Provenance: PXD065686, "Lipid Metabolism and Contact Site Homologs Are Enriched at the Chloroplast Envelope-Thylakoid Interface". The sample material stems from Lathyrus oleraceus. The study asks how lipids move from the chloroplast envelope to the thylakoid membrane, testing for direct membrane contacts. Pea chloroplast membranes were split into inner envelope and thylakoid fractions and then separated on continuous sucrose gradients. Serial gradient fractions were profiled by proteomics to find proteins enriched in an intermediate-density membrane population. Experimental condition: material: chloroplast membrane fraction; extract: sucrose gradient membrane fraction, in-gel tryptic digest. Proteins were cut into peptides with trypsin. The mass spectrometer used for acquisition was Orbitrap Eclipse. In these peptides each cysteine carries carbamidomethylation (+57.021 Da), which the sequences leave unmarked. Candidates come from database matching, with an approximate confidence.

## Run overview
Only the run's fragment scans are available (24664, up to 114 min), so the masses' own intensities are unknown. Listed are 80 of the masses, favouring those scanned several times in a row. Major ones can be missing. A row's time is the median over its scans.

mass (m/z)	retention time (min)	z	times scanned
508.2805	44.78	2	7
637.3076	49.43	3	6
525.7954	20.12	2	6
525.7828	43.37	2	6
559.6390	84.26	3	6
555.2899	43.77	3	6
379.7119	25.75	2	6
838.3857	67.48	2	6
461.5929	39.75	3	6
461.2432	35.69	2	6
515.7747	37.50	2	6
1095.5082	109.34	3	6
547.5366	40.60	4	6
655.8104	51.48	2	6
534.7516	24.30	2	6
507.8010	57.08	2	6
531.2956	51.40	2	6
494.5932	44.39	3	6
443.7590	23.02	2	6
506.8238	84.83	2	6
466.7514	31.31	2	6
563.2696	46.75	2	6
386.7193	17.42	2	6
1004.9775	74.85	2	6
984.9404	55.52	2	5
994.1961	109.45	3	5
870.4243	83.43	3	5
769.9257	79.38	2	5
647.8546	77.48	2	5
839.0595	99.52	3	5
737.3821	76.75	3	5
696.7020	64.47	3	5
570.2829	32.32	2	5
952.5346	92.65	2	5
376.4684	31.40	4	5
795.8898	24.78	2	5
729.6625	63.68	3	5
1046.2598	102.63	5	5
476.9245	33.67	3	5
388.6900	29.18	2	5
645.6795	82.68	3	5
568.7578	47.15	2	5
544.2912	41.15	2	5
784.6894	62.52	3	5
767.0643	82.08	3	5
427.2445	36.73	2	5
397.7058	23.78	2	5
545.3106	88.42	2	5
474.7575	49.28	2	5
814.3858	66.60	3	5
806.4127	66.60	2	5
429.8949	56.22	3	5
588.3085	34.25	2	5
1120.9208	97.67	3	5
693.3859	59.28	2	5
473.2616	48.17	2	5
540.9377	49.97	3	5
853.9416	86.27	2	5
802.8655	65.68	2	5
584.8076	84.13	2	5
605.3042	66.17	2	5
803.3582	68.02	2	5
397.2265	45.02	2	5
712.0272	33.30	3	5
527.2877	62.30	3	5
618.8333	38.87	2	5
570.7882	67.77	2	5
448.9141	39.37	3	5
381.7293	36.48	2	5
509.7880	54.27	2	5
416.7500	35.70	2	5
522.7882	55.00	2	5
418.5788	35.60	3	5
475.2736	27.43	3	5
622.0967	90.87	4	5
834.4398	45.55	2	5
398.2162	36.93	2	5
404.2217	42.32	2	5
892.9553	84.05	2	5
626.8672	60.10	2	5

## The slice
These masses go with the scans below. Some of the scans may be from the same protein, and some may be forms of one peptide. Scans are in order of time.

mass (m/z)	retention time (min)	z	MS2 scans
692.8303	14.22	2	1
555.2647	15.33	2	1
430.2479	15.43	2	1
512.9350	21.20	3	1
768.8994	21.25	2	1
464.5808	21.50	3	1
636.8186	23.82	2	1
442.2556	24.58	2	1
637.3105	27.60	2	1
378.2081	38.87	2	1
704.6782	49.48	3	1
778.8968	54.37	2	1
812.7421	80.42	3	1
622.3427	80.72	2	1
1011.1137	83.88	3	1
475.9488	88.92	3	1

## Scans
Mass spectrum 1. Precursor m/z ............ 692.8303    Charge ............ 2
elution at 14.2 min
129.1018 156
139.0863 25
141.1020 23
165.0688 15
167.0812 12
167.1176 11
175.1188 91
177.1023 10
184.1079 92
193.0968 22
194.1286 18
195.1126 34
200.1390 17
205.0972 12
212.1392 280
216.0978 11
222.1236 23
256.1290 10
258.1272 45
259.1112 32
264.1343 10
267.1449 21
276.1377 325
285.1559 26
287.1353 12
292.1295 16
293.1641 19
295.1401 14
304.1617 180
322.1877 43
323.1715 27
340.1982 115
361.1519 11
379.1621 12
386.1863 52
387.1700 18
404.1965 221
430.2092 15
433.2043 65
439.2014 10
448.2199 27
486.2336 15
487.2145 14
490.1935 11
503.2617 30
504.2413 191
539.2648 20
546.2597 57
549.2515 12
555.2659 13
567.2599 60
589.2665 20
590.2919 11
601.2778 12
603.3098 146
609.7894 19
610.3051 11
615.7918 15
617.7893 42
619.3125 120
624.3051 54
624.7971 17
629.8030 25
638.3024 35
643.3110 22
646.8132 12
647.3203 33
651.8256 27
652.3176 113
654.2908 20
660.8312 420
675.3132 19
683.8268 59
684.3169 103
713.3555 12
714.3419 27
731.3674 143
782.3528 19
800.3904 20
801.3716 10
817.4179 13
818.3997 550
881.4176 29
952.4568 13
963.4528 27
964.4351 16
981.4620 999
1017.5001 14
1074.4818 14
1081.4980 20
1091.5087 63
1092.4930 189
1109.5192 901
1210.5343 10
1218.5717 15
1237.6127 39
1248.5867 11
Peak labels: 175.1188 (y1 +R) | 304.1617 (y2 +E) | 433.2043 (y3 +E) | 504.2413 (y4 +A) | 603.3098 (y5 +V) | 731.3674 (y6 +Q) | 818.3997 (y7 +S) | 981.4620 (y8 +Y) | 1109.5192 (y9 +Q) | 555.2659 (y9++) | 1237.6127 (y10 +K) | 619.3125 (y10++) | 276.1377 (b2 +M(ox)K) | 404.1965 (b3 +Q) | 567.2599 (b4 +Y) | 654.2908 (b5 +S) | 782.3528 (b6 +Q) | 881.4176 (b7 +V) | 952.4568 (b8 +A) | 1081.4980 (b9 +E) | 1210.5343 (b10 +E) | 287.1353 (y2-NH3) | 486.2336 (y4-H2O) | 487.2145 (y4-NH3) | 713.3555 (y6-H2O) | 714.3419 (y6-NH3) | 800.3904 (y7-H2O) | 801.3716 (y7-NH3) | 963.4528 (y8-H2O) | 964.4351 (y8-NH3) | 1091.5087 (y9-H2O) | 1092.4930 (y9-NH3) | 546.2597 (y9-H2O++) | 610.3051 (y10-H2O++) | 212.1392 (b2-CH4SO) | 258.1272 (b2-H2O) | 259.1112 (b2-NH3) | 340.1982 (b3-CH4SO) | 386.1863 (b3-H2O) | 387.1700 (b3-NH3) | 503.2617 (b4-CH4SO) | 549.2515 (b4-H2O) | 590.2919 (b5-CH4SO) | 817.4179 (b7-CH4SO) | 1017.5001 (b9-CH4SO) | 539.2648 (a4) | 660.8312 (precursor-CH4SO++) | 683.8268 (precursor-H2O++) | 684.3169 (precursor-NH3++) | 216.0978 (int SQ) | 264.1343 (int QY-CO) | 292.1295 (int QY) | 361.1519 (int QYS-H2O) | 379.1621 (int QYS)
Possible peptides:
#1 M(ox)KQYSQVAEER - 0.99
Source protein: Small ribosomal subunit protein uS5c (KIW84_072995, A0A9D4ZVY5)

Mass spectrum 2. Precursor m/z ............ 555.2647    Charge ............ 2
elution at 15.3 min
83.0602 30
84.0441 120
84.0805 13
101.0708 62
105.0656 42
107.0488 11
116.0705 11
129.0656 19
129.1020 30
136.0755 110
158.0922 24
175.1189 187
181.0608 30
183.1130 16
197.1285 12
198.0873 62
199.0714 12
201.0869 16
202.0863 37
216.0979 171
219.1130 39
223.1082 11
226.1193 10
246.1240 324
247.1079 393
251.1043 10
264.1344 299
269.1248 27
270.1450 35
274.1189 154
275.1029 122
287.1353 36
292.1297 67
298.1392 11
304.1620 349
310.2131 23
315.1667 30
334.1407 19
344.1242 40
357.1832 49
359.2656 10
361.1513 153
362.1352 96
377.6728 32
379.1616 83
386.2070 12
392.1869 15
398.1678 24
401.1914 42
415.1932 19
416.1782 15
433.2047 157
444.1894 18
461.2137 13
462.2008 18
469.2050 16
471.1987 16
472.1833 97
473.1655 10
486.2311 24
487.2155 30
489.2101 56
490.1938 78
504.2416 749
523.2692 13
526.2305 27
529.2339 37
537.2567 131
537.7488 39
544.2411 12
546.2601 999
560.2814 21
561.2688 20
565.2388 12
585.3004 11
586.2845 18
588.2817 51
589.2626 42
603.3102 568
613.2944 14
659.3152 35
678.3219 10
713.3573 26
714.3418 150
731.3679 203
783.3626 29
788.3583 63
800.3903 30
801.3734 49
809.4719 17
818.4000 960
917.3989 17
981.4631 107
Relative to scan 1, the neutral mass is about 275.13 Da lighter. Shared peaks include that scan's y1, y2, y3, y4, y5, y6, y7 and y8. Shifted by that mass: scan 1's b4 to 292.1297 (b2 here), b5 to 379.1616 (b3 here).
Peak labels: 175.1189 (y1 +R) | 304.1620 (y2 +E) | 433.2047 (y3 +E) | 504.2416 (y4 +A) | 603.3102 (y5 +V) | 731.3679 (y6 +Q) | 818.4000 (y7 +S) | 981.4631 (y8 +Y) | 292.1297 (b2 +QY) | 379.1616 (b3 +S) | 158.0922 (y1-NH3) | 287.1353 (y2-NH3) | 415.1932 (y3-H2O) | 416.1782 (y3-NH3) | 486.2311 (y4-H2O) | 487.2155 (y4-NH3) | 585.3004 (y5-H2O) | 586.2845 (y5-NH3) | 713.3573 (y6-H2O) | 714.3418 (y6-NH3) | 357.1832 (y6-H2O++) | 800.3903 (y7-H2O) | 801.3734 (y7-NH3) | 401.1914 (y7-NH3++) | 274.1189 (b2-H2O) | 275.1029 (b2-NH3) | 361.1513 (b3-H2O) | 362.1352 (b3-NH3) | 489.2101 (b4-H2O) | 490.1938 (b4-NH3) | 588.2817 (b5-H2O) | 589.2626 (b5-NH3) | 659.3152 (b6-H2O) | 788.3583 (b7-H2O) | 917.3989 (b8-H2O) | 101.0708 (a1) | 264.1344 (a2) | 546.2601 (precursor-H2O++) | 198.0873 (int SQ-H2O) | 201.0869 (int AE) | 216.0979 (int SQ) | 223.1082 (int YS-CO) | 251.1043 (int YS) | 315.1667 (int SQV) | 386.2070 (int SQVA) | 84.0441 (imm. E-H2O) | 136.0755 (imm. Y)
Possible peptides:
#1 QYSQVAEER - 0.99
Source protein: Small ribosomal subunit protein uS5c (KIW84_072995, A0A9D4ZVY5)

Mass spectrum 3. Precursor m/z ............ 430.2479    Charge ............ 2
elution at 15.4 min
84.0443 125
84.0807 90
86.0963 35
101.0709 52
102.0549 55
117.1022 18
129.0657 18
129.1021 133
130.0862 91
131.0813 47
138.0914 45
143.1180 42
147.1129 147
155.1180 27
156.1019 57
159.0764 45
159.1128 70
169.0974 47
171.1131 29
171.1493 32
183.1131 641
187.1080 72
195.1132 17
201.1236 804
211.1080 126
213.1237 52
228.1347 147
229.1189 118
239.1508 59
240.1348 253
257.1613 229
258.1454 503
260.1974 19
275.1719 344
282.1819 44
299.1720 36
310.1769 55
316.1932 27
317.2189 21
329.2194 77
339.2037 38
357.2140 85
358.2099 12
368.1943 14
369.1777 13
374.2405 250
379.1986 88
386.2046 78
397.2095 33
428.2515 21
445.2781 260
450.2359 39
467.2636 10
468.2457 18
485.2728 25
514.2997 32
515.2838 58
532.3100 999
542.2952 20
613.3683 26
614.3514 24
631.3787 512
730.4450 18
Peak labels: 147.1129 (y1 +K) | 275.1719 (y2 +Q) | 374.2405 (y3 +V) | 445.2781 (y4 +A) | 532.3100 (y5 +S) | 631.3787 (y6 +V) | 316.1932 (y6++) | 730.4450 (y7 +V) | 229.1189 (b2 +EV) | 129.1021 (y1-H2O) | 130.0862 (y1-NH3) | 257.1613 (y2-H2O) | 258.1454 (y2-NH3) | 357.2140 (y3-NH3) | 428.2515 (y4-NH3) | 514.2997 (y5-H2O) | 515.2838 (y5-NH3) | 613.3683 (y6-H2O) | 614.3514 (y6-NH3) | 211.1080 (b2-H2O) | 310.1769 (b3-H2O) | 397.2095 (b4-H2O) | 468.2457 (b5-H2O) | 102.0549 (a1) | 201.1236 (a2) | 131.0813 (int SA-CO) | 143.1180 (int AV-CO) | 159.0764 (int SA) | 159.1128 (int VS-CO) | 169.0974 (int VS-H2O) | 171.1131 (int AV) | 187.1080 (int VS) | 228.1347 (int VQ) | 299.1720 (int AVQ) | 386.2046 (int SAVQ) | 84.0443 (imm. E-H2O) | 84.0807 (imm. K-NH3) | 101.0709 (imm. Q)
Possible peptides:
#1 EVVSAVQK - 0.99
Source protein: Small ribosomal subunit protein uS5c (KIW84_072995, A0A9D4ZVY5)

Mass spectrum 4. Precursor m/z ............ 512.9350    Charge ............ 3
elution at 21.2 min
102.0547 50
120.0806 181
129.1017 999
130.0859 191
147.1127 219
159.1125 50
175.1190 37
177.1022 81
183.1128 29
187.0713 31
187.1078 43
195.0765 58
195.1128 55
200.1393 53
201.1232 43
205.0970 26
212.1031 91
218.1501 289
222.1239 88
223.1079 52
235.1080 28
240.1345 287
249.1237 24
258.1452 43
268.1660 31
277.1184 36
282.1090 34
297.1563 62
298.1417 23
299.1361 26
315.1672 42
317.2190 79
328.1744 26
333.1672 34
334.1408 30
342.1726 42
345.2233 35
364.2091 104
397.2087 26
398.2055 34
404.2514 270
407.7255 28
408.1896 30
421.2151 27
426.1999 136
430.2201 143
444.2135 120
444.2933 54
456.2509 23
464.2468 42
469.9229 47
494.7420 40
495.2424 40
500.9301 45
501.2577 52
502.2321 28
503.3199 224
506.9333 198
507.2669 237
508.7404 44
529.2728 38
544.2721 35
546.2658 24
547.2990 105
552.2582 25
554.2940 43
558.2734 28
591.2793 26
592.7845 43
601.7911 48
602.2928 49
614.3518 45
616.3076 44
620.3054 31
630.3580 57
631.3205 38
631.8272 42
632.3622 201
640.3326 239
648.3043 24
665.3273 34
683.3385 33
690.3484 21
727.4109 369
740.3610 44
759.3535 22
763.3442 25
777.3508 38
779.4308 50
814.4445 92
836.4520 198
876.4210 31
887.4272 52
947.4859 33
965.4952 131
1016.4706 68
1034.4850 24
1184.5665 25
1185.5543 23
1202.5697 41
Peak labels: 147.1127 (y1 +K) | 218.1501 (y2 +A) | 317.2190 (y3 +V) | 159.1125 (y3++) | 404.2514 (y4 +S) | 503.3199 (y5 +V) | 632.3622 (y6 +E) | 779.4308 (y7 +F) | 836.4520 (y8 +G) | 965.4952 (y9 +E) | 547.2990 (y10++ +K) | 640.3326 (y12++ +GE) | 469.9229 (y13+++ +K) | 258.1452 (b2 +EK) | 315.1672 (b3 +G) | 444.2135 (b4 +E) | 1034.4850 (b9) | 129.1017 (y1-H2O) | 130.0859 (y1-NH3) | 200.1393 (y2-H2O) | 201.1232 (y2-NH3) | 614.3518 (y6-H2O) | 947.4859 (y9-H2O) | 631.3205 (y12-H2O++) | 240.1345 (b2-H2O) | 297.1563 (b3-H2O) | 298.1417 (b3-NH3) | 426.1999 (b4-H2O) | 554.2940 (b5-H2O) | 683.3385 (b6-H2O) | 342.1726 (b6-H2O++) | 740.3610 (b7-H2O) | 887.4272 (b8-H2O) | 1016.4706 (b9-H2O) | 508.7404 (b9-H2O++) | 558.2734 (b10-H2O++) | 1202.5697 (b11-H2O) | 601.7911 (b11-H2O++) | 102.0547 (a1) | 506.9333 (precursor-H2O+++) | 177.1022 (int GF-CO) | 187.0713 (int GE) | 187.1078 (int VS) | 205.0970 (int GF) | 249.1237 (int FE-CO) | 277.1184 (int FE) | 334.1408 (int EGF) | 120.0806 (imm. F) | 507.2669 (precursor-H2O+++ isotope) | 602.2928 (b11-H2O++ isotope) | 631.8272 (y12-H2O++ isotope)
Possible peptides:
#1 EKGEKEGFEVSVAK - 0.99
Source protein: dihydrolipoyl dehydrogenase (KIW84_040884, A0A9D4X8H0)
Further peaks fit a co-eluting peptide: NPSPGEVVAR [z=2] - 175.1190 (y1) | 212.1031 (b2) | 299.1361 (b3) | 345.2233 (y3) | 444.2933 (y4) | 630.3580 (y6) | 727.4109 (y7) | 814.4445 (y8)

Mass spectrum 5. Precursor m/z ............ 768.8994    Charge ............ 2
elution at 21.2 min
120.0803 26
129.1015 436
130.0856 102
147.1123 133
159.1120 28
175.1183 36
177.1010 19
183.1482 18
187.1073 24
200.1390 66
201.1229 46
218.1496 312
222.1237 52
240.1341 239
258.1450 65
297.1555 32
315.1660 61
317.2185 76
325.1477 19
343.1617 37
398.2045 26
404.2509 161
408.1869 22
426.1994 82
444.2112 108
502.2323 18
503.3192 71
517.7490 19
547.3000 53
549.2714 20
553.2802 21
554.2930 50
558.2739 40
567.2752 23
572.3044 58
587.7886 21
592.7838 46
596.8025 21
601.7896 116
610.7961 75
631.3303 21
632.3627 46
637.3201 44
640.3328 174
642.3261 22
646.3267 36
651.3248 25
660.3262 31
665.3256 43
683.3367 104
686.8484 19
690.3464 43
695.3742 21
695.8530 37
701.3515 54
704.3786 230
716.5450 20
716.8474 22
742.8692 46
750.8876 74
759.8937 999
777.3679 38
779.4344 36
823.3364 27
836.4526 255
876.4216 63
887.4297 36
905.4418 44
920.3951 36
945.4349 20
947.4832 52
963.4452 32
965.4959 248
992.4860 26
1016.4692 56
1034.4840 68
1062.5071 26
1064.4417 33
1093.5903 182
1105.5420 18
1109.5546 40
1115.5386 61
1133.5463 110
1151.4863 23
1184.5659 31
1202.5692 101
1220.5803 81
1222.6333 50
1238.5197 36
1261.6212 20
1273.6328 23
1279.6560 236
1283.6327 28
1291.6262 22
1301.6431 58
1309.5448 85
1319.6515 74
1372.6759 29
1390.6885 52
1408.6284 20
Same neutral mass as scan 4, in a different charge state and at about the same time. Shared peaks include scan 4's y4, y5, y6, y7, y8, y9, y10++ and y12++.
Peak labels: 147.1123 (y1 +K) | 218.1496 (y2 +A) | 317.2185 (y3 +V) | 404.2509 (y4 +S) | 503.3192 (y5 +V) | 632.3627 (y6 +E) | 779.4344 (y7 +F) | 836.4526 (y8 +G) | 965.4959 (y9 +E) | 1093.5903 (y10 +K) | 547.3000 (y10++) | 1222.6333 (y11 +E) | 1279.6560 (y12 +G) | 640.3328 (y12++) | 704.3786 (y13++ +K) | 258.1450 (b2 +EK) | 315.1660 (b3 +G) | 444.2112 (b4 +E) | 572.3044 (b5 +K) | 701.3515 (b6 +E) | 905.4418 (b8 +GF) | 1034.4840 (b9 +E) | 517.7490 (b9++) | 1133.5463 (b10 +V) | 567.2752 (b10++) | 1220.5803 (b11 +S) | 610.7961 (b11++) | 1319.6515 (b12 +V) | 660.3262 (b12++) | 1390.6885 (b13 +A) | 695.8530 (b13++) | 129.1015 (y1-H2O) | 130.0856 (y1-NH3) | 200.1390 (y2-H2O) | 201.1229 (y2-NH3) | 947.4832 (y9-H2O) | 631.3303 (y12-H2O++) | 695.3742 (y13-H2O++) | 240.1341 (b2-H2O) | 297.1555 (b3-H2O) | 426.1994 (b4-H2O) | 554.2930 (b5-H2O) | 683.3367 (b6-H2O) | 887.4297 (b8-H2O) | 1016.4692 (b9-H2O) | 1115.5386 (b10-H2O) | 558.2739 (b10-H2O++) | 1202.5692 (b11-H2O) | 601.7896 (b11-H2O++) | 1301.6431 (b12-H2O) | 651.3248 (b12-H2O++) | 1372.6759 (b13-H2O) | 686.8484 (b13-H2O++) | 759.8937 (precursor-H2O++) | 159.1120 (int VS-CO) | 187.1073 (int VS) | 120.0803 (imm. F)
Possible peptides:
#1 EKGEKEGFEVSVAK - 0.99
Source protein: dihydrolipoyl dehydrogenase (KIW84_040884, A0A9D4X8H0)

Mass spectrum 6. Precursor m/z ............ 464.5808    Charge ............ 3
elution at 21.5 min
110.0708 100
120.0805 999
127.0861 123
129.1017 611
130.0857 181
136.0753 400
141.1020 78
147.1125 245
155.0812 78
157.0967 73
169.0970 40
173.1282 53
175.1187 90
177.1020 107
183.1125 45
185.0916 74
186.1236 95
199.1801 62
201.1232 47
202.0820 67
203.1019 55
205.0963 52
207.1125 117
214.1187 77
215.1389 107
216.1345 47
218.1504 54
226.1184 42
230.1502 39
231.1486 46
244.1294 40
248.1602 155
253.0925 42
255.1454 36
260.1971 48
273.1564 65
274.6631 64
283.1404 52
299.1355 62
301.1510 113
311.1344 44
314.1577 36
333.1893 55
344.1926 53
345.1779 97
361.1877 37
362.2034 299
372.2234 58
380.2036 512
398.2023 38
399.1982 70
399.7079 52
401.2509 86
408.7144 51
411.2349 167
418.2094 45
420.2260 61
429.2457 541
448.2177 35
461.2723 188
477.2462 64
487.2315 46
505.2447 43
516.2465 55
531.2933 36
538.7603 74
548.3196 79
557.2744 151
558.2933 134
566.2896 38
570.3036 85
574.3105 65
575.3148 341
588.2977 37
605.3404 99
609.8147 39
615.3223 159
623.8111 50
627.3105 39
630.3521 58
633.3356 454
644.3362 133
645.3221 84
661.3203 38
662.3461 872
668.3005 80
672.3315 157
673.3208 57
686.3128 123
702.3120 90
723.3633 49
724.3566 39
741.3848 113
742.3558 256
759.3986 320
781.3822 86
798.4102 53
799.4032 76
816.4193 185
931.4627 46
Peak labels: 147.1125 (y1 +K) | 248.1602 (y2 +T) | 362.2034 (y3 +N) | 461.2723 (y4 +V) | 575.3148 (y5 +N) | 662.3461 (y6 +S) | 759.3986 (y7 +P) | 380.2036 (y7++) | 816.4193 (y8 +G) | 408.7144 (y8++) | 216.1345 (b2 +KS) | 273.1564 (b3 +G) | 372.2234 (b4 +V) | 429.2457 (b5 +G) | 633.3356 (b7 +FG) | 931.4627 (b10 +PSN) | 129.1017 (y1-H2O) | 130.0857 (y1-NH3) | 230.1502 (y2-H2O) | 344.1926 (y3-H2O) | 345.1779 (y3-NH3) | 644.3362 (y6-H2O) | 645.3221 (y6-NH3) | 741.3848 (y7-H2O) | 798.4102 (y8-H2O) | 399.7079 (y8-H2O++) | 623.8111 (y13-NH3++) | 255.1454 (b3-H2O) | 411.2349 (b5-H2O) | 615.3223 (b7-H2O) | 799.4032 (b9-H2O) | 401.2509 (a5) | 605.3404 (a7) | 127.0861 (int GP-CO) | 155.0812 (int GP) | 157.0967 (int GV) | 177.1020 (int GF-CO) | 185.0916 (int PS) | 186.1236 (int NV-CO) | 202.0820 (int SN) | 205.0963 (int GF) | 214.1187 (int NV) | 226.1184 (int SGV-H2O) | 244.1294 (int SGV) | 283.1404 (int SNV-H2O) | 299.1355 (int PSN) | 301.1510 (int SNV) | 361.1877 (int GVGF) | 398.2023 (int PSNV) | 120.0805 (imm. F)
Possible peptides:
#1 KSGVGFGPSNVNTK - 0.99
Source protein: Protein LOW PSII ACCUMULATION 2, chloroplastic (KIW84_074774, A0A9D4ZYK2)

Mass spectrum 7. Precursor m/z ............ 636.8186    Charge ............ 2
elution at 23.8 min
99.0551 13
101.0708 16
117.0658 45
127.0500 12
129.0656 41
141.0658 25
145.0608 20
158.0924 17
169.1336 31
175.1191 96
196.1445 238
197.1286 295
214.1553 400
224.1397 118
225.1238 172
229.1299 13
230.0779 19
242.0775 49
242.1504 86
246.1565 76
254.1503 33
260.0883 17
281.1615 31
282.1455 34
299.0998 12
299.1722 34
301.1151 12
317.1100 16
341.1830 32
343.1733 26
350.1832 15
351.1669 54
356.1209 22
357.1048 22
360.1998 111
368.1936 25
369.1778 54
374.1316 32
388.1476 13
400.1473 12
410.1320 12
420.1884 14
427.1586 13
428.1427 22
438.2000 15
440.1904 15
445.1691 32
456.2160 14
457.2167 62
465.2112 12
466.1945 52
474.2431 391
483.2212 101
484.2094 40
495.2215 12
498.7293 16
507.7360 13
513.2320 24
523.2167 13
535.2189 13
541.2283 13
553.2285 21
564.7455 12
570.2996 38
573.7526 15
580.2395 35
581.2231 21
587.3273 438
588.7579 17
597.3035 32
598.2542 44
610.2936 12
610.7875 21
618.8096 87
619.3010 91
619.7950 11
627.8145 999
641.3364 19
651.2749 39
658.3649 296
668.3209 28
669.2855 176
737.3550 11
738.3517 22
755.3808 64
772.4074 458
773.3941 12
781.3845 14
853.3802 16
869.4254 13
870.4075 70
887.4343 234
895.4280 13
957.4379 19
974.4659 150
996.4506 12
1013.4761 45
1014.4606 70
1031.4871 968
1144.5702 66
Peak labels: 175.1191 (y1 +R) | 246.1565 (y2 +A) | 360.1998 (y3 +N) | 474.2431 (y4 +N) | 587.3273 (y5 +L) | 658.3649 (y6 +A) | 772.4074 (y7 +N) | 887.4343 (y8 +D) | 974.4659 (y9 +S) | 1031.4871 (y10 +G) | 1144.5702 (y11 +L) | 242.1504 (b2 +QL) | 299.1722 (b3 +G) | 158.0924 (y1-NH3) | 229.1299 (y2-NH3) | 343.1733 (y3-NH3) | 457.2167 (y4-NH3) | 570.2996 (y5-NH3) | 641.3364 (y6-NH3) | 755.3808 (y7-NH3) | 869.4254 (y8-H2O) | 870.4075 (y8-NH3) | 957.4379 (y9-NH3) | 1013.4761 (y10-H2O) | 1014.4606 (y10-NH3) | 507.7360 (y10-NH3++) | 224.1397 (b2-H2O) | 225.1238 (b2-NH3) | 281.1615 (b3-H2O) | 282.1455 (b3-NH3) | 368.1936 (b4-H2O) | 369.1778 (b4-NH3) | 483.2212 (b5-H2O) | 484.2094 (b5-NH3) | 669.2855 (b7-NH3) | 781.3845 (b8-H2O) | 895.4280 (b9-H2O) | 101.0708 (a1) | 214.1553 (a2) | 627.8145 (precursor-H2O++) | 117.0658 (int GS-CO) | 127.0500 (int GS-H2O) | 145.0608 (int GS) | 230.0779 (int DN) | 242.0775 (int GSD-H2O) | 260.0883 (int GSD) | 299.0998 (int SDN-H2O) | 301.1151 (int DNA) | 317.1100 (int SDN) | 374.1316 (int GSDN) | 388.1476 (int SDNA)
Possible peptides:
#1 QLGSDNALNNAR - 0.99
Source protein: Small ribosomal subunit protein uS5c (KIW84_072995, A0A9D4ZVY5)

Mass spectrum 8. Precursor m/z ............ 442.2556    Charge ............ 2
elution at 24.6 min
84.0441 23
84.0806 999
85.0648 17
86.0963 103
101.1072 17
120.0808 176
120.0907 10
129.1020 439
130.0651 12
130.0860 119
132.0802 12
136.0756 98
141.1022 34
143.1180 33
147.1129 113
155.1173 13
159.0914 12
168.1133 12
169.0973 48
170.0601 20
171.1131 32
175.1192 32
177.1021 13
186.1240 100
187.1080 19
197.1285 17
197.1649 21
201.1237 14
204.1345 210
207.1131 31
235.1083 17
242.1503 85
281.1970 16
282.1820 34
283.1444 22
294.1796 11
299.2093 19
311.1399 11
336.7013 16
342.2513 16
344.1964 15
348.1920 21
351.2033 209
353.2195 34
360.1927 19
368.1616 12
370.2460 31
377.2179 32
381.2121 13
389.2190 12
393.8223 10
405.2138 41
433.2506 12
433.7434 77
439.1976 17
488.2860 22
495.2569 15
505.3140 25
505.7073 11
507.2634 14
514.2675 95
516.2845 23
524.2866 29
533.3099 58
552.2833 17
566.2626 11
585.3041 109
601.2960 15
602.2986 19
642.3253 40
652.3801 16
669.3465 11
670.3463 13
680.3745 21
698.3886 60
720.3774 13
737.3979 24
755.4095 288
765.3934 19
Peak labels: 147.1129 (y1 +K) | 204.1345 (y2 +G) | 351.2033 (y3 +F) | 514.2675 (y4 +Y) | 585.3041 (y5 +A) | 698.3886 (y6 +L) | 755.4095 (y7 +G) | 186.1240 (b2 +KG) | 299.2093 (b3 +L) | 370.2460 (b4 +A) | 533.3099 (b5 +Y) | 680.3745 (b6 +F) | 737.3979 (b7 +G) | 129.1020 (y1-H2O) | 130.0860 (y1-NH3) | 187.1080 (y2-NH3) | 168.1133 (b2-H2O) | 169.0973 (b2-NH3) | 281.1970 (b3-H2O) | 282.1820 (b3-NH3) | 353.2195 (b4-NH3) | 516.2845 (b5-NH3) | 720.3774 (b7-NH3) | 101.1072 (a1) | 342.2513 (a4) | 505.3140 (a5) | 652.3801 (a6) | 433.2506 (precursor-H2O++) | 433.7434 (precursor-NH3++) | 143.1180 (int GL-CO) | 171.1131 (int GL) | 207.1131 (int AY-CO) | 235.1083 (int AY) | 242.1503 (int GLA) | 283.1444 (int YF-CO) | 311.1399 (int YF) | 348.1920 (int LAY) | 368.1616 (int YFG) | 405.2138 (int GLAY) | 439.1976 (int AYFG) | 84.0806 (imm. K-NH3) | 86.0963 (imm. L/I) | 120.0808 (imm. F) | 136.0756 (imm. Y)
Possible peptides:
#1 KGLAYFGK - 0.99
Source protein: ATP synthase subunit a, chloroplastic (KIW84_074080, A0A9D4VSS9)

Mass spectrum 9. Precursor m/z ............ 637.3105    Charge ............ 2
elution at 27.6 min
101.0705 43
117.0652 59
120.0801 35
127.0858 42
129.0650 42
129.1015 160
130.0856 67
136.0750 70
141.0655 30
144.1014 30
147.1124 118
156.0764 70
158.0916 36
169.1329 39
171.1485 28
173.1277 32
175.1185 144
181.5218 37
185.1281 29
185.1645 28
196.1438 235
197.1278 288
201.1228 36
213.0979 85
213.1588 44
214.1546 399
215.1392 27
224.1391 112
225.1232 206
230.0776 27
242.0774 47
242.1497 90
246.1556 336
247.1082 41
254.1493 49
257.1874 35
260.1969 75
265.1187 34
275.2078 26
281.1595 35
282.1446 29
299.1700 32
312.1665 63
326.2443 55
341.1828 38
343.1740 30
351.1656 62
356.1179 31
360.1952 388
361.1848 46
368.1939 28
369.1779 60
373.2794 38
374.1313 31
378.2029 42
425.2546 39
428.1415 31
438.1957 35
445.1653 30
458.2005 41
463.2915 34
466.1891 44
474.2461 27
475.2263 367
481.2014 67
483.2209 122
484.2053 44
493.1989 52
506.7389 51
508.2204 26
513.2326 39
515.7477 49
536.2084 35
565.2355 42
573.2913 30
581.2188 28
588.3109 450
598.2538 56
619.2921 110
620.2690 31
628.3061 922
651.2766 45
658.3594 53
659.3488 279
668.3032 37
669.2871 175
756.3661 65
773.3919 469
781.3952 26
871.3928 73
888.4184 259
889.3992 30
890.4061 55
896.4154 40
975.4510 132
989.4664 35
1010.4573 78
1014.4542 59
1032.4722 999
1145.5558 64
Against scan 7, the neutral mass is about 0.98 Da heavier. Recurring here: that scan's b2, b3, y1, y2 and y3. Moved by the same mass: that scan's y4 to 475.2263, y5 to 588.3109, y6 to 659.3488, y7 to 773.3919, y8 to 888.4184.
Peak labels: 175.1185 (y1 +R) | 246.1556 (y2 +A) | 360.1952 (y3 +N) | 475.2263 (y4 +N(deam)) | 588.3109 (y5 +L) | 659.3488 (y6 +A) | 773.3919 (y7 +N) | 888.4184 (y8 +D) | 975.4510 (y9 +S) | 1032.4722 (y10 +G) | 1145.5558 (y11 +L) | 242.1497 (b2 +QL) | 299.1700 (b3 +G) | 158.0916 (y1-NH3) | 343.1740 (y3-NH3) | 458.2005 (y4-NH3) | 756.3661 (y7-NH3) | 871.3928 (y8-NH3) | 1014.4542 (y10-H2O) | 224.1391 (b2-H2O) | 225.1232 (b2-NH3) | 281.1595 (b3-H2O) | 282.1446 (b3-NH3) | 368.1939 (b4-H2O) | 369.1779 (b4-NH3) | 483.2209 (b5-H2O) | 484.2053 (b5-NH3) | 668.3032 (b7-H2O) | 669.2871 (b7-NH3) | 896.4154 (b9-H2O) | 1010.4573 (b10-H2O) | 101.0705 (a1) | 214.1546 (a2) | 628.3061 (precursor-H2O++) | 185.1281 (int AL) | 230.0776 (int DN) | 374.1313 (int GSDN)
Possible peptides:
#1 QLGSDNALN(deam)NAR - 0.65
#2 QLGSDNALNN(deam)AR - 0.30
Localization is not certain.
Source protein: Small ribosomal subunit protein uS5c (KIW84_072995, A0A9D4ZVY5)

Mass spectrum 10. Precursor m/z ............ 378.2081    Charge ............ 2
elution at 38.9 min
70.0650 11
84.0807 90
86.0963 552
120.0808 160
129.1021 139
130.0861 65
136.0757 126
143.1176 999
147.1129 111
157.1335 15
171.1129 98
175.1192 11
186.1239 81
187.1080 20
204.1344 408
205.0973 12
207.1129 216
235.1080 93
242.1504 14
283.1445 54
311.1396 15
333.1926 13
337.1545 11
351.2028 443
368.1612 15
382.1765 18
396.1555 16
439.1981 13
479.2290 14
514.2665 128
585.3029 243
Against scan 8, this peptide measures about 128.10 Da lighter. The peaks in common include that scan's y1, y2, y3, y4 and y5. Shifted by that mass: scan 8's b3 to 171.1129 (b2 here), b4 to 242.1504 (b3 here).
Peak labels: 147.1129 (y1 +K) | 204.1344 (y2 +G) | 351.2028 (y3 +F) | 514.2665 (y4 +Y) | 585.3029 (y5 +A) | 171.1129 (b2 +GL) | 242.1504 (b3 +A) | 129.1021 (y1-H2O) | 130.0861 (y1-NH3) | 186.1239 (y2-H2O) | 187.1080 (y2-NH3) | 333.1926 (y3-H2O) | 143.1176 (a2) | 205.0973 (int FG) | 207.1129 (int AY-CO) | 235.1080 (int AY) | 283.1445 (int YF-CO) | 311.1396 (int YF) | 368.1612 (int YFG) | 382.1765 (int AYF) | 439.1981 (int AYFG) | 84.0807 (imm. K-NH3) | 86.0963 (imm. L/I) | 120.0808 (imm. F) | 136.0757 (imm. Y)
Possible peptides:
#1 GLAYFGK - 0.99
Source protein: ATP synthase subunit a, chloroplastic (KIW84_074080, A0A9D4VSS9)

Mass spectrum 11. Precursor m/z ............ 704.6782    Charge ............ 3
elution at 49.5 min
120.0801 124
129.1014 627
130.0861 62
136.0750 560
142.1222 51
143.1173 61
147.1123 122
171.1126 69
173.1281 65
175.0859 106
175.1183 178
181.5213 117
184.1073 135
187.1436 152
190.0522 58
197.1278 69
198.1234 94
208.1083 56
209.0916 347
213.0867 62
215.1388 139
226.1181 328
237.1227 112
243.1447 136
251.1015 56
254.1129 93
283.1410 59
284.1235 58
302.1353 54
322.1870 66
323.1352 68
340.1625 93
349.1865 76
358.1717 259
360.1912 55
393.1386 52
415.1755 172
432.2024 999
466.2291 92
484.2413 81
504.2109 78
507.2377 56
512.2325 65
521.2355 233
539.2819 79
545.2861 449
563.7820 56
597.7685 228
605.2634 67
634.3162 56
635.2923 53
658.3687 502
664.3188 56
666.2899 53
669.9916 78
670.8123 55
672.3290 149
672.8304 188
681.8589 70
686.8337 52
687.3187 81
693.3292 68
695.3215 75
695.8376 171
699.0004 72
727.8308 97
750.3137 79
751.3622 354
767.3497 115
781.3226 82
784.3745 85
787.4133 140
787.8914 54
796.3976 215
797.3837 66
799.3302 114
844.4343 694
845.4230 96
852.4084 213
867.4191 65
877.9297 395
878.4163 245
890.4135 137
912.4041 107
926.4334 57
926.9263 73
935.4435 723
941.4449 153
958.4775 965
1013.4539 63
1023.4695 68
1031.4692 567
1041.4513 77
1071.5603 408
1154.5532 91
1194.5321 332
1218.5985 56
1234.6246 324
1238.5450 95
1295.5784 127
Peak labels: 175.1183 (y1 +R) | 432.2024 (y3 +PC) | 545.2861 (y4 +I) | 658.3687 (y5 +I) | 787.4133 (y6 +E) | 844.4343 (y7 +G) | 958.4775 (y8 +N) | 1071.5603 (y9 +I) | 1234.6246 (y10 +Y) | 681.8589 (y11++ +K) | 796.3976 (y14++ +GGD) | 877.9297 (y15++ +Y) | 935.4435 (y16++ +D) | 243.1447 (b2 +NK) | 358.1717 (b3 +D) | 521.2355 (b4 +Y) | 1154.5532 (b10) | 727.8308 (b13++ +NGE) | 784.3745 (b14++ +I) | 415.1755 (y3-NH3) | 941.4449 (y8-NH3) | 787.8914 (y14-NH3++) | 926.4334 (y16-H2O++) | 926.9263 (y16-NH3++) | 226.1181 (b2-NH3) | 340.1625 (b3-H2O) | 504.2109 (b4-NH3) | 512.2325 (b9-H2O++) | 699.0004 (precursor-NH3+++) | 393.1386 (int DYGG) | 136.0750 (imm. Y)
Possible peptides:
#1 NKDYGGDKYINGEIIPCR - 0.99
Source protein: Multiple organellar RNA editing factor 9 (KIW84_015578, A0A9D5BR69)

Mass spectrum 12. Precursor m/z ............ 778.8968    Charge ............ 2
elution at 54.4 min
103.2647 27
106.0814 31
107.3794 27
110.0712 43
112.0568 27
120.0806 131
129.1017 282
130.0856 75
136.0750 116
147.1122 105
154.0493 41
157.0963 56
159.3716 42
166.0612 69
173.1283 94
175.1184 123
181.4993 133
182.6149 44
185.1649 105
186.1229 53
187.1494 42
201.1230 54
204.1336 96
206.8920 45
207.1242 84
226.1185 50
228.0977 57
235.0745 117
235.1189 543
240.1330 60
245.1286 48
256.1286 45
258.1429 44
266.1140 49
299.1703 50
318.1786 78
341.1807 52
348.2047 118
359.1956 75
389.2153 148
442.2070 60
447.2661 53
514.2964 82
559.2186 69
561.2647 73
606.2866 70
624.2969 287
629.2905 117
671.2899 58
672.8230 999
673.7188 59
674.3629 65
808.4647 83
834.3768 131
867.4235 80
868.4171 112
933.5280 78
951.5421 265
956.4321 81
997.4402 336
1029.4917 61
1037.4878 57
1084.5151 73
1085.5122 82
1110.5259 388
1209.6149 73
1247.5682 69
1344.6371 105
Peak labels: 147.1122 (y1 +K) | 204.1336 (y2 +G) | 318.1786 (y3 +N) | 389.2153 (y4 +A) | 561.2647 (y6 +GD) | 834.3768 (y8 +CI) | 997.4402 (y9 +Y) | 1110.5259 (y10 +L) | 1247.5682 (y11 +H) | 624.2969 (y11++) | 1344.6371 (y12 +P) | 672.8230 (y12++) | 447.2661 (b4) | 129.1017 (y1-H2O) | 130.0856 (y1-NH3) | 186.1229 (y2-H2O) | 185.1649 (a2) | 207.1242 (int PH-CO) | 235.1189 (int PH) | 348.2047 (int PHL) | 110.0712 (imm. H) | 136.0750 (imm. Y)
Possible peptides:
#1 LVPHLYCIGDANGK - 0.99
Source protein: dihydrolipoyl dehydrogenase (KIW84_040884, A0A9D4X8H0)

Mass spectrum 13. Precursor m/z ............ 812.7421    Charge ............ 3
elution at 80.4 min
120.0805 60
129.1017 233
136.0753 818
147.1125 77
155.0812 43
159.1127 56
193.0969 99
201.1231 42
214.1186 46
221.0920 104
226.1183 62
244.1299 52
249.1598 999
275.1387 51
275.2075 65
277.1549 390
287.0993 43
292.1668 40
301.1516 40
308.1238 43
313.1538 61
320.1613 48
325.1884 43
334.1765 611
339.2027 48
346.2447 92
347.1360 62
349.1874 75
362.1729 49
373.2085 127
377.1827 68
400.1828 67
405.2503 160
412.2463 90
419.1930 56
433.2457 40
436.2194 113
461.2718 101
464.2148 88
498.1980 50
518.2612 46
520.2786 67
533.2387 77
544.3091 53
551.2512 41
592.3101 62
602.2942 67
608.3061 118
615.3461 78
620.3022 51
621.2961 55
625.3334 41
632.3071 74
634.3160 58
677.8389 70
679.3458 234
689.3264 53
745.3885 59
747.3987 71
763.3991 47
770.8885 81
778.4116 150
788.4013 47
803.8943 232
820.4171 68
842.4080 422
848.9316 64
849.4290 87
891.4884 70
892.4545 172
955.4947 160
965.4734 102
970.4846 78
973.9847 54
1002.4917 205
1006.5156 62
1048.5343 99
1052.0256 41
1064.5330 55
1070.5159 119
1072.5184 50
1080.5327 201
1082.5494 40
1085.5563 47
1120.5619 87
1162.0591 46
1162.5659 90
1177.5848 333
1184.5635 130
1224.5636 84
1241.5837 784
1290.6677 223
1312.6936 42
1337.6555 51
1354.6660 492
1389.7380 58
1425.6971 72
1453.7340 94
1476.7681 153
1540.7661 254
Peak labels: 147.1125 (y1 +K) | 275.2075 (y2 +K) | 346.2447 (y3 +A) | 461.2718 (y4 +D) | 608.3061 (y5 +M(ox)) | 679.3458 (y6 +A) | 842.4080 (y7 +Y) | 955.4947 (y8 +I) | 1070.5159 (y9 +D) | 1184.5635 (y10 +N) | 1241.5837 (y11 +G) | 621.2961 (y11++) | 1354.6660 (y12 +L) | 677.8389 (y12++) | 1453.7340 (y13 +V) | 1540.7661 (y14 +S) | 770.8885 (y14++) | 820.4171 (y15++ +V) | 848.9316 (y16++ +G) | 892.4545 (y17++ +S) | 973.9847 (y18++ +Y) | 1002.4917 (y19++ +G) | 1052.0256 (y20++ +V) | 1080.5327 (y21++ +G) | 1162.0591 (y22++ +Y) | 277.1549 (b2 +IY) | 334.1765 (b3 +G) | 433.2457 (b4 +V) | 1082.5494 (b11) | 129.1017 (y1-H2O) | 544.3091 (y5-CH4SO) | 615.3461 (y6-CH4SO) | 778.4116 (y7-CH4SO) | 891.4884 (y8-CH4SO) | 1006.5156 (y9-CH4SO) | 1120.5619 (y10-CH4SO) | 1177.5848 (y11-CH4SO) | 1224.5636 (y11-NH3) | 1290.6677 (y12-CH4SO) | 1389.7380 (y13-CH4SO) | 1476.7681 (y14-CH4SO) | 1048.5343 (y21-CH4SO++) | 965.4734 (b10-H2O) | 1064.5330 (b11-H2O) | 249.1598 (a2) | 405.2503 (a4) | 193.0969 (int YG-CO) | 214.1186 (int GVG) | 221.0920 (int YG) | 226.1183 (int SGV-H2O) | 244.1299 (int SGV) | 287.0993 (int GND) | 308.1238 (int GYS) | 320.1613 (int YGV) | 377.1827 (int YGVG) | 400.1828 (int LGND) | 136.0753 (imm. Y) | 849.4290 (y16++ isotope) | 1162.5659 (y22++ isotope)
Possible peptides:
#1 IYGVGYSGVSVLGNDIYAM(ox)DAKK - 0.99
Source protein: Small ribosomal subunit protein uS5c (KIW84_072995, A0A9D4ZVY5)

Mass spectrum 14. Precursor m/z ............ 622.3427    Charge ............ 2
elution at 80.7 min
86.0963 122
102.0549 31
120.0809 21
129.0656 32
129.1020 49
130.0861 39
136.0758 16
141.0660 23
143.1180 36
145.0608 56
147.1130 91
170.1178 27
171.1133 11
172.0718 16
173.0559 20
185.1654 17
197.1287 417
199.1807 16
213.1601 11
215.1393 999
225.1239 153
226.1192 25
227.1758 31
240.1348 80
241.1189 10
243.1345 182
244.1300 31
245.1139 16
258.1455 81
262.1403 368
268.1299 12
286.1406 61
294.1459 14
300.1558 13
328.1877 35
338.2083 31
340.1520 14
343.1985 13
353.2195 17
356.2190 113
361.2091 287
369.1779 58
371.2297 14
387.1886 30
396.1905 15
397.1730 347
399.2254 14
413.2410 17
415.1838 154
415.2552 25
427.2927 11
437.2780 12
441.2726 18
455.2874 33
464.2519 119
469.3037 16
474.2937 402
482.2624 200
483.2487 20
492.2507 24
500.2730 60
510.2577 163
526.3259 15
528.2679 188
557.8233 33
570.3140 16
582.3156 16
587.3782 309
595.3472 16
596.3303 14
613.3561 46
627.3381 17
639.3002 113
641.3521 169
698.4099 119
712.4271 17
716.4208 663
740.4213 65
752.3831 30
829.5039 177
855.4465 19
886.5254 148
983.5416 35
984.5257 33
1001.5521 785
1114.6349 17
Peak labels: 147.1130 (y1 +K) | 716.4208 (y6) | 173.0559 (b2 +DG) | 286.1406 (b3 +L) | 399.2254 (b4 +I) | 528.2679 (b5 +E) | 627.3381 (b6 +V) | 855.4465 (b8 +DL) | 129.1020 (y1-H2O) | 130.0861 (y1-NH3) | 371.2297 (y3-H2O) | 698.4099 (y6-H2O) | 268.1299 (b3-H2O) | 510.2577 (b5-H2O) | 145.0608 (a2) | 258.1455 (a3) | 500.2730 (a5) | 86.0963 (imm. L/I) | 102.0549 (imm. E)
Possible peptides:
#1 DGLIEVDLEIK - 0.80
Source protein: Aspartic peptidase DDI1-type domain-containing protein (KIW84_043648, A0A9D4XIK0), if the peptide is right
Further peaks fit a co-eluting peptide: ELNGIEILVDK [z=2] - 243.1345 (b2) | 262.1403 (y2) | 361.2091 (y3) | 474.2937 (y4) | 587.3782 (y5) | 829.5039 (y7) | 886.5254 (y8)

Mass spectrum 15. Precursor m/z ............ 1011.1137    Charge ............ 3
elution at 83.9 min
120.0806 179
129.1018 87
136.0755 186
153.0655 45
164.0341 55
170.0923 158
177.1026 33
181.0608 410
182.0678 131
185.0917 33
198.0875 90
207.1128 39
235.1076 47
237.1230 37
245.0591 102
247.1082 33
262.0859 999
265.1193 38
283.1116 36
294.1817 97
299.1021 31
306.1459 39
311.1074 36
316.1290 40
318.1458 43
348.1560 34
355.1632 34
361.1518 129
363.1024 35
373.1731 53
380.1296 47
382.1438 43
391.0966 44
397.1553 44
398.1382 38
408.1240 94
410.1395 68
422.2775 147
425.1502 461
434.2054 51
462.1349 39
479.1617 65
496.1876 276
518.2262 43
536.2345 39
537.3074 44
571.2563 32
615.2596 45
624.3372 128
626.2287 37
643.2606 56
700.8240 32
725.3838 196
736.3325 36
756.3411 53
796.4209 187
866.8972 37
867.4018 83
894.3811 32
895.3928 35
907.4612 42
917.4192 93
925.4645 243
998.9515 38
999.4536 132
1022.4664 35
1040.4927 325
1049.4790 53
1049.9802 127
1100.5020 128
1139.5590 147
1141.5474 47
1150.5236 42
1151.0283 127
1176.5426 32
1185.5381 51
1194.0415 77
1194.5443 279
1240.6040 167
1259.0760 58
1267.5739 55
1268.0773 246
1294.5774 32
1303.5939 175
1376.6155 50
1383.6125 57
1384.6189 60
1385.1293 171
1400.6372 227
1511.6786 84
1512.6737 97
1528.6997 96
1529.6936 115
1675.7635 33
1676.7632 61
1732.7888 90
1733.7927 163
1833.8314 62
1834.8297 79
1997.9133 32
Peak labels: 294.1817 (y2 +FK) | 422.2775 (y3 +K) | 537.3074 (y4 +D) | 624.3372 (y5 +S) | 725.3838 (y6 +T) | 796.4209 (y7 +A) | 925.4645 (y8 +E) | 1040.4927 (y9 +D) | 1139.5590 (y10 +V) | 1240.6040 (y11 +T) | 1400.6372 (y12 +C) | 700.8240 (y12++) | 1528.6997 (y13 +Q) | 1675.7635 (y14 +F) | 1732.7888 (y15 +G) | 866.8972 (y15++) | 1833.8314 (y16 +T) | 917.4192 (y16++) | 998.9515 (y17++ +Y) | 1049.4790 (y18++ +T) | 1150.5236 (y20++ +TT) | 1194.0415 (y21++ +S) | 1267.5739 (y22++ +F) | 1384.6189 (y24++ +YA) | 262.0859 (b2 +NM(ox)) | 425.1502 (b3 +Y) | 496.1876 (b4 +A) | 643.2606 (b5 +F) | 129.1018 (y1-H2O) | 907.4612 (y8-H2O) | 1383.6125 (y12-NH3) | 1511.6786 (y13-NH3) | 756.3411 (y13-NH3++) | 1185.5381 (y21-NH3++) | 1294.5774 (y23-NH3++) | 198.0875 (b2-CH4SO) | 245.0591 (b2-NH3) | 361.1518 (b3-CH4SO) | 408.1240 (b3-NH3) | 479.1617 (b4-NH3) | 626.2287 (b5-NH3) | 397.1553 (a3) | 615.2596 (a5) | 207.1128 (int YA-CO) | 235.1076 (int YA) | 237.1230 (int TY-CO) | 247.1082 (int TY-H2O) | 265.1193 (int TY) | 283.1116 (int M(ox)Y-CO) | 306.1459 (int AFS) | 311.1074 (int M(ox)Y) | 382.1438 (int M(ox)YA) | 434.2054 (int TGFQ) | 120.0806 (imm. F) | 136.0755 (imm. Y) | 867.4018 (y15++ isotope) | 999.4536 (y17++ isotope) | 1049.9802 (y18++ isotope) | 1151.0283 (y20++ isotope) | 1194.5443 (y21++ isotope) | 1268.0773 (y22++ isotope) | 1385.1293 (y24++ isotope) | 1512.6737 (y13-NH3 isotope) | 1529.6936 (y13 isotope) | 1676.7632 (y14 isotope) | 1733.7927 (y15 isotope) | 1834.8297 (y16 isotope)
Possible peptides:
#1 NM(ox)YAFSTTTYTGFQCTVDEATSDKFK with an M+2 precursor - 0.99
Source protein: Multiple organellar RNA editing factor 9 (KIW84_015578, A0A9D5BR69)

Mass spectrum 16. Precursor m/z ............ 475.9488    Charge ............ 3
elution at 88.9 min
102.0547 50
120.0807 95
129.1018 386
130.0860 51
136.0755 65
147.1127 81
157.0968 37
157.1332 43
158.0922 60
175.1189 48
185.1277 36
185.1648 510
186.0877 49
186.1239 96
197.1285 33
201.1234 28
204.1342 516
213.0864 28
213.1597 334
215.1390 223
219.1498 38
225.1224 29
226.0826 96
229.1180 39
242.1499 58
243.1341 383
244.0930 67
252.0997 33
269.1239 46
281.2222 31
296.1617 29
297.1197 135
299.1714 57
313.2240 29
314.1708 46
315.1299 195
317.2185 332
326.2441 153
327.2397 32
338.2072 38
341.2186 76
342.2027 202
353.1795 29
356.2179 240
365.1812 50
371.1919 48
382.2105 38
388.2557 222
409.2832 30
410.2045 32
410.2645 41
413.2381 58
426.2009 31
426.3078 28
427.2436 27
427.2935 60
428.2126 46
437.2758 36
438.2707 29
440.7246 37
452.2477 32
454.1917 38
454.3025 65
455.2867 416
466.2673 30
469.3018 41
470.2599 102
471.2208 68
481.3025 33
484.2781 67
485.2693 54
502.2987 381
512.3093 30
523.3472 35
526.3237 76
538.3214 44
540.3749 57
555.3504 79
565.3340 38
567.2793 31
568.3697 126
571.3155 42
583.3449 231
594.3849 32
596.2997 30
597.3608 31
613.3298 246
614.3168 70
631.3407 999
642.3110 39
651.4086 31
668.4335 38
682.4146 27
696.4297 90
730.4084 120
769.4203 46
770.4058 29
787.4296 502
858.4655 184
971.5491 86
Peak labels: 147.1127 (y1 +K) | 204.1342 (y2 +G) | 317.2185 (y3 +L) | 388.2557 (y4 +A) | 502.2987 (y5 +N) | 631.3407 (y6 +E) | 730.4084 (y7 +V) | 787.4296 (y8 +G) | 858.4655 (y9 +A) | 971.5491 (y10 +L) | 213.1597 (b2 +IV) | 326.2441 (b3 +L) | 455.2867 (b4 +E) | 568.3697 (b5 +L) | 696.4297 (b7 +AG) | 129.1018 (y1-H2O) | 130.0860 (y1-NH3) | 186.1239 (y2-H2O) | 485.2693 (y5-NH3) | 613.3298 (y6-H2O) | 614.3168 (y6-NH3) | 769.4203 (y8-H2O) | 770.4058 (y8-NH3) | 437.2758 (b4-H2O) | 185.1648 (a2) | 427.2935 (a4) | 540.3749 (a5) | 668.4335 (a7) | 157.0968 (int GV) | 157.1332 (int LA-CO) | 158.0922 (int NA-CO) | 185.1277 (int LA) | 186.0877 (int NA) | 201.1234 (int VE-CO) | 215.1390 (int LE-CO) | 225.1224 (int LE-H2O) | 226.0826 (int EN-H2O) | 229.1180 (int VE) | 242.1499 (int LAG) | 243.1341 (int LE) | 244.0930 (int EN) | 296.1617 (int ELA-H2O) | 297.1197 (int ENA-H2O) | 299.1714 (int NAL) | 314.1708 (int ELA) | 315.1299 (int ENA) | 338.2072 (int LEL-H2O) | 341.2186 (int LAGV) | 342.2027 (int VLE) | 356.2179 (int LEL) | 371.1919 (int ELAG) | 428.2126 (int ENAL) | 102.0547 (imm. E)
Possible peptides:
#1 IVLELAGVENALGK - 0.99
Source protein: Small ribosomal subunit protein uS5c (KIW84_072995, A0A9D4ZVY5)

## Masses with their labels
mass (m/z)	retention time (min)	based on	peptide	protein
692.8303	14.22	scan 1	M(ox)KQYSQVAEER	Small ribosomal subunit protein uS5c (A0A9D4ZVY5)
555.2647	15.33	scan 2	QYSQVAEER	Small ribosomal subunit protein uS5c (A0A9D4ZVY5)
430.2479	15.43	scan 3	EVVSAVQK	Small ribosomal subunit protein uS5c (A0A9D4ZVY5)
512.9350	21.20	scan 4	EKGEKEGFEVSVAK	dihydrolipoyl dehydrogenase (A0A9D4X8H0)
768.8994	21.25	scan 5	EKGEKEGFEVSVAK	dihydrolipoyl dehydrogenase (A0A9D4X8H0)
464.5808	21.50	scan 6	KSGVGFGPSNVNTK	Protein LOW PSII ACCUMULATION 2, chloroplastic (A0A9D4ZYK2)
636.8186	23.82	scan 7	QLGSDNALNNAR	Small ribosomal subunit protein uS5c (A0A9D4ZVY5)
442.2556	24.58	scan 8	KGLAYFGK	ATP synthase subunit a, chloroplastic (A0A9D4VSS9)
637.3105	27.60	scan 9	QLGSDNALN(deam)NAR (site uncertain)	Small ribosomal subunit protein uS5c (A0A9D4ZVY5)
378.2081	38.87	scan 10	GLAYFGK	ATP synthase subunit a, chloroplastic (A0A9D4VSS9)
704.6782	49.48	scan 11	NKDYGGDKYINGEIIPCR	Multiple organellar RNA editing factor 9 (A0A9D5BR69)
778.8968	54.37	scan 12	LVPHLYCIGDANGK	dihydrolipoyl dehydrogenase (A0A9D4X8H0)
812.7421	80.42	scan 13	IYGVGYSGVSVLGNDIYAM(ox)DAKK	Small ribosomal subunit protein uS5c (A0A9D4ZVY5)
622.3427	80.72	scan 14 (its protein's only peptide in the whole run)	DGLIEVDLEIK (uncertain)	Aspartic peptidase DDI1-type domain-containing protein (A0A9D4XIK0), if the peptide is right (rests on one peptide)
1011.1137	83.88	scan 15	NM(ox)YAFSTTTYTGFQCTVDEATSDKFK with an M+2 precursor	Multiple organellar RNA editing factor 9 (A0A9D5BR69)
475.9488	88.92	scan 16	IVLELAGVENALGK	Small ribosomal subunit protein uS5c (A0A9D4ZVY5)

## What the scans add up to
- Scans 1, 2, 3, 7, 9, 13 and 16: 6 peptides of Small ribosomal subunit protein uS5c (KIW84_072995, A0A9D4ZVY5). These scans cover residues 116-138, 202-209, 261-286 and 295-305 of its 314 residues.
- Scans 4, 5 and 12: 2 peptides of dihydrolipoyl dehydrogenase (KIW84_040884, A0A9D4X8H0). These scans cover residues 391-404 and 456-469 of its 566 residues.
- Scans 8 and 10: 2 peptides of ATP synthase subunit a, chloroplastic (KIW84_074080, A0A9D4VSS9). These scans cover residues 325-332 of its 416 residues.
- Scans 11 and 15: 2 peptides of Multiple organellar RNA editing factor 9 (KIW84_015578, A0A9D5BR69). These scans cover residues 129-154 and 172-189 of its 234 residues.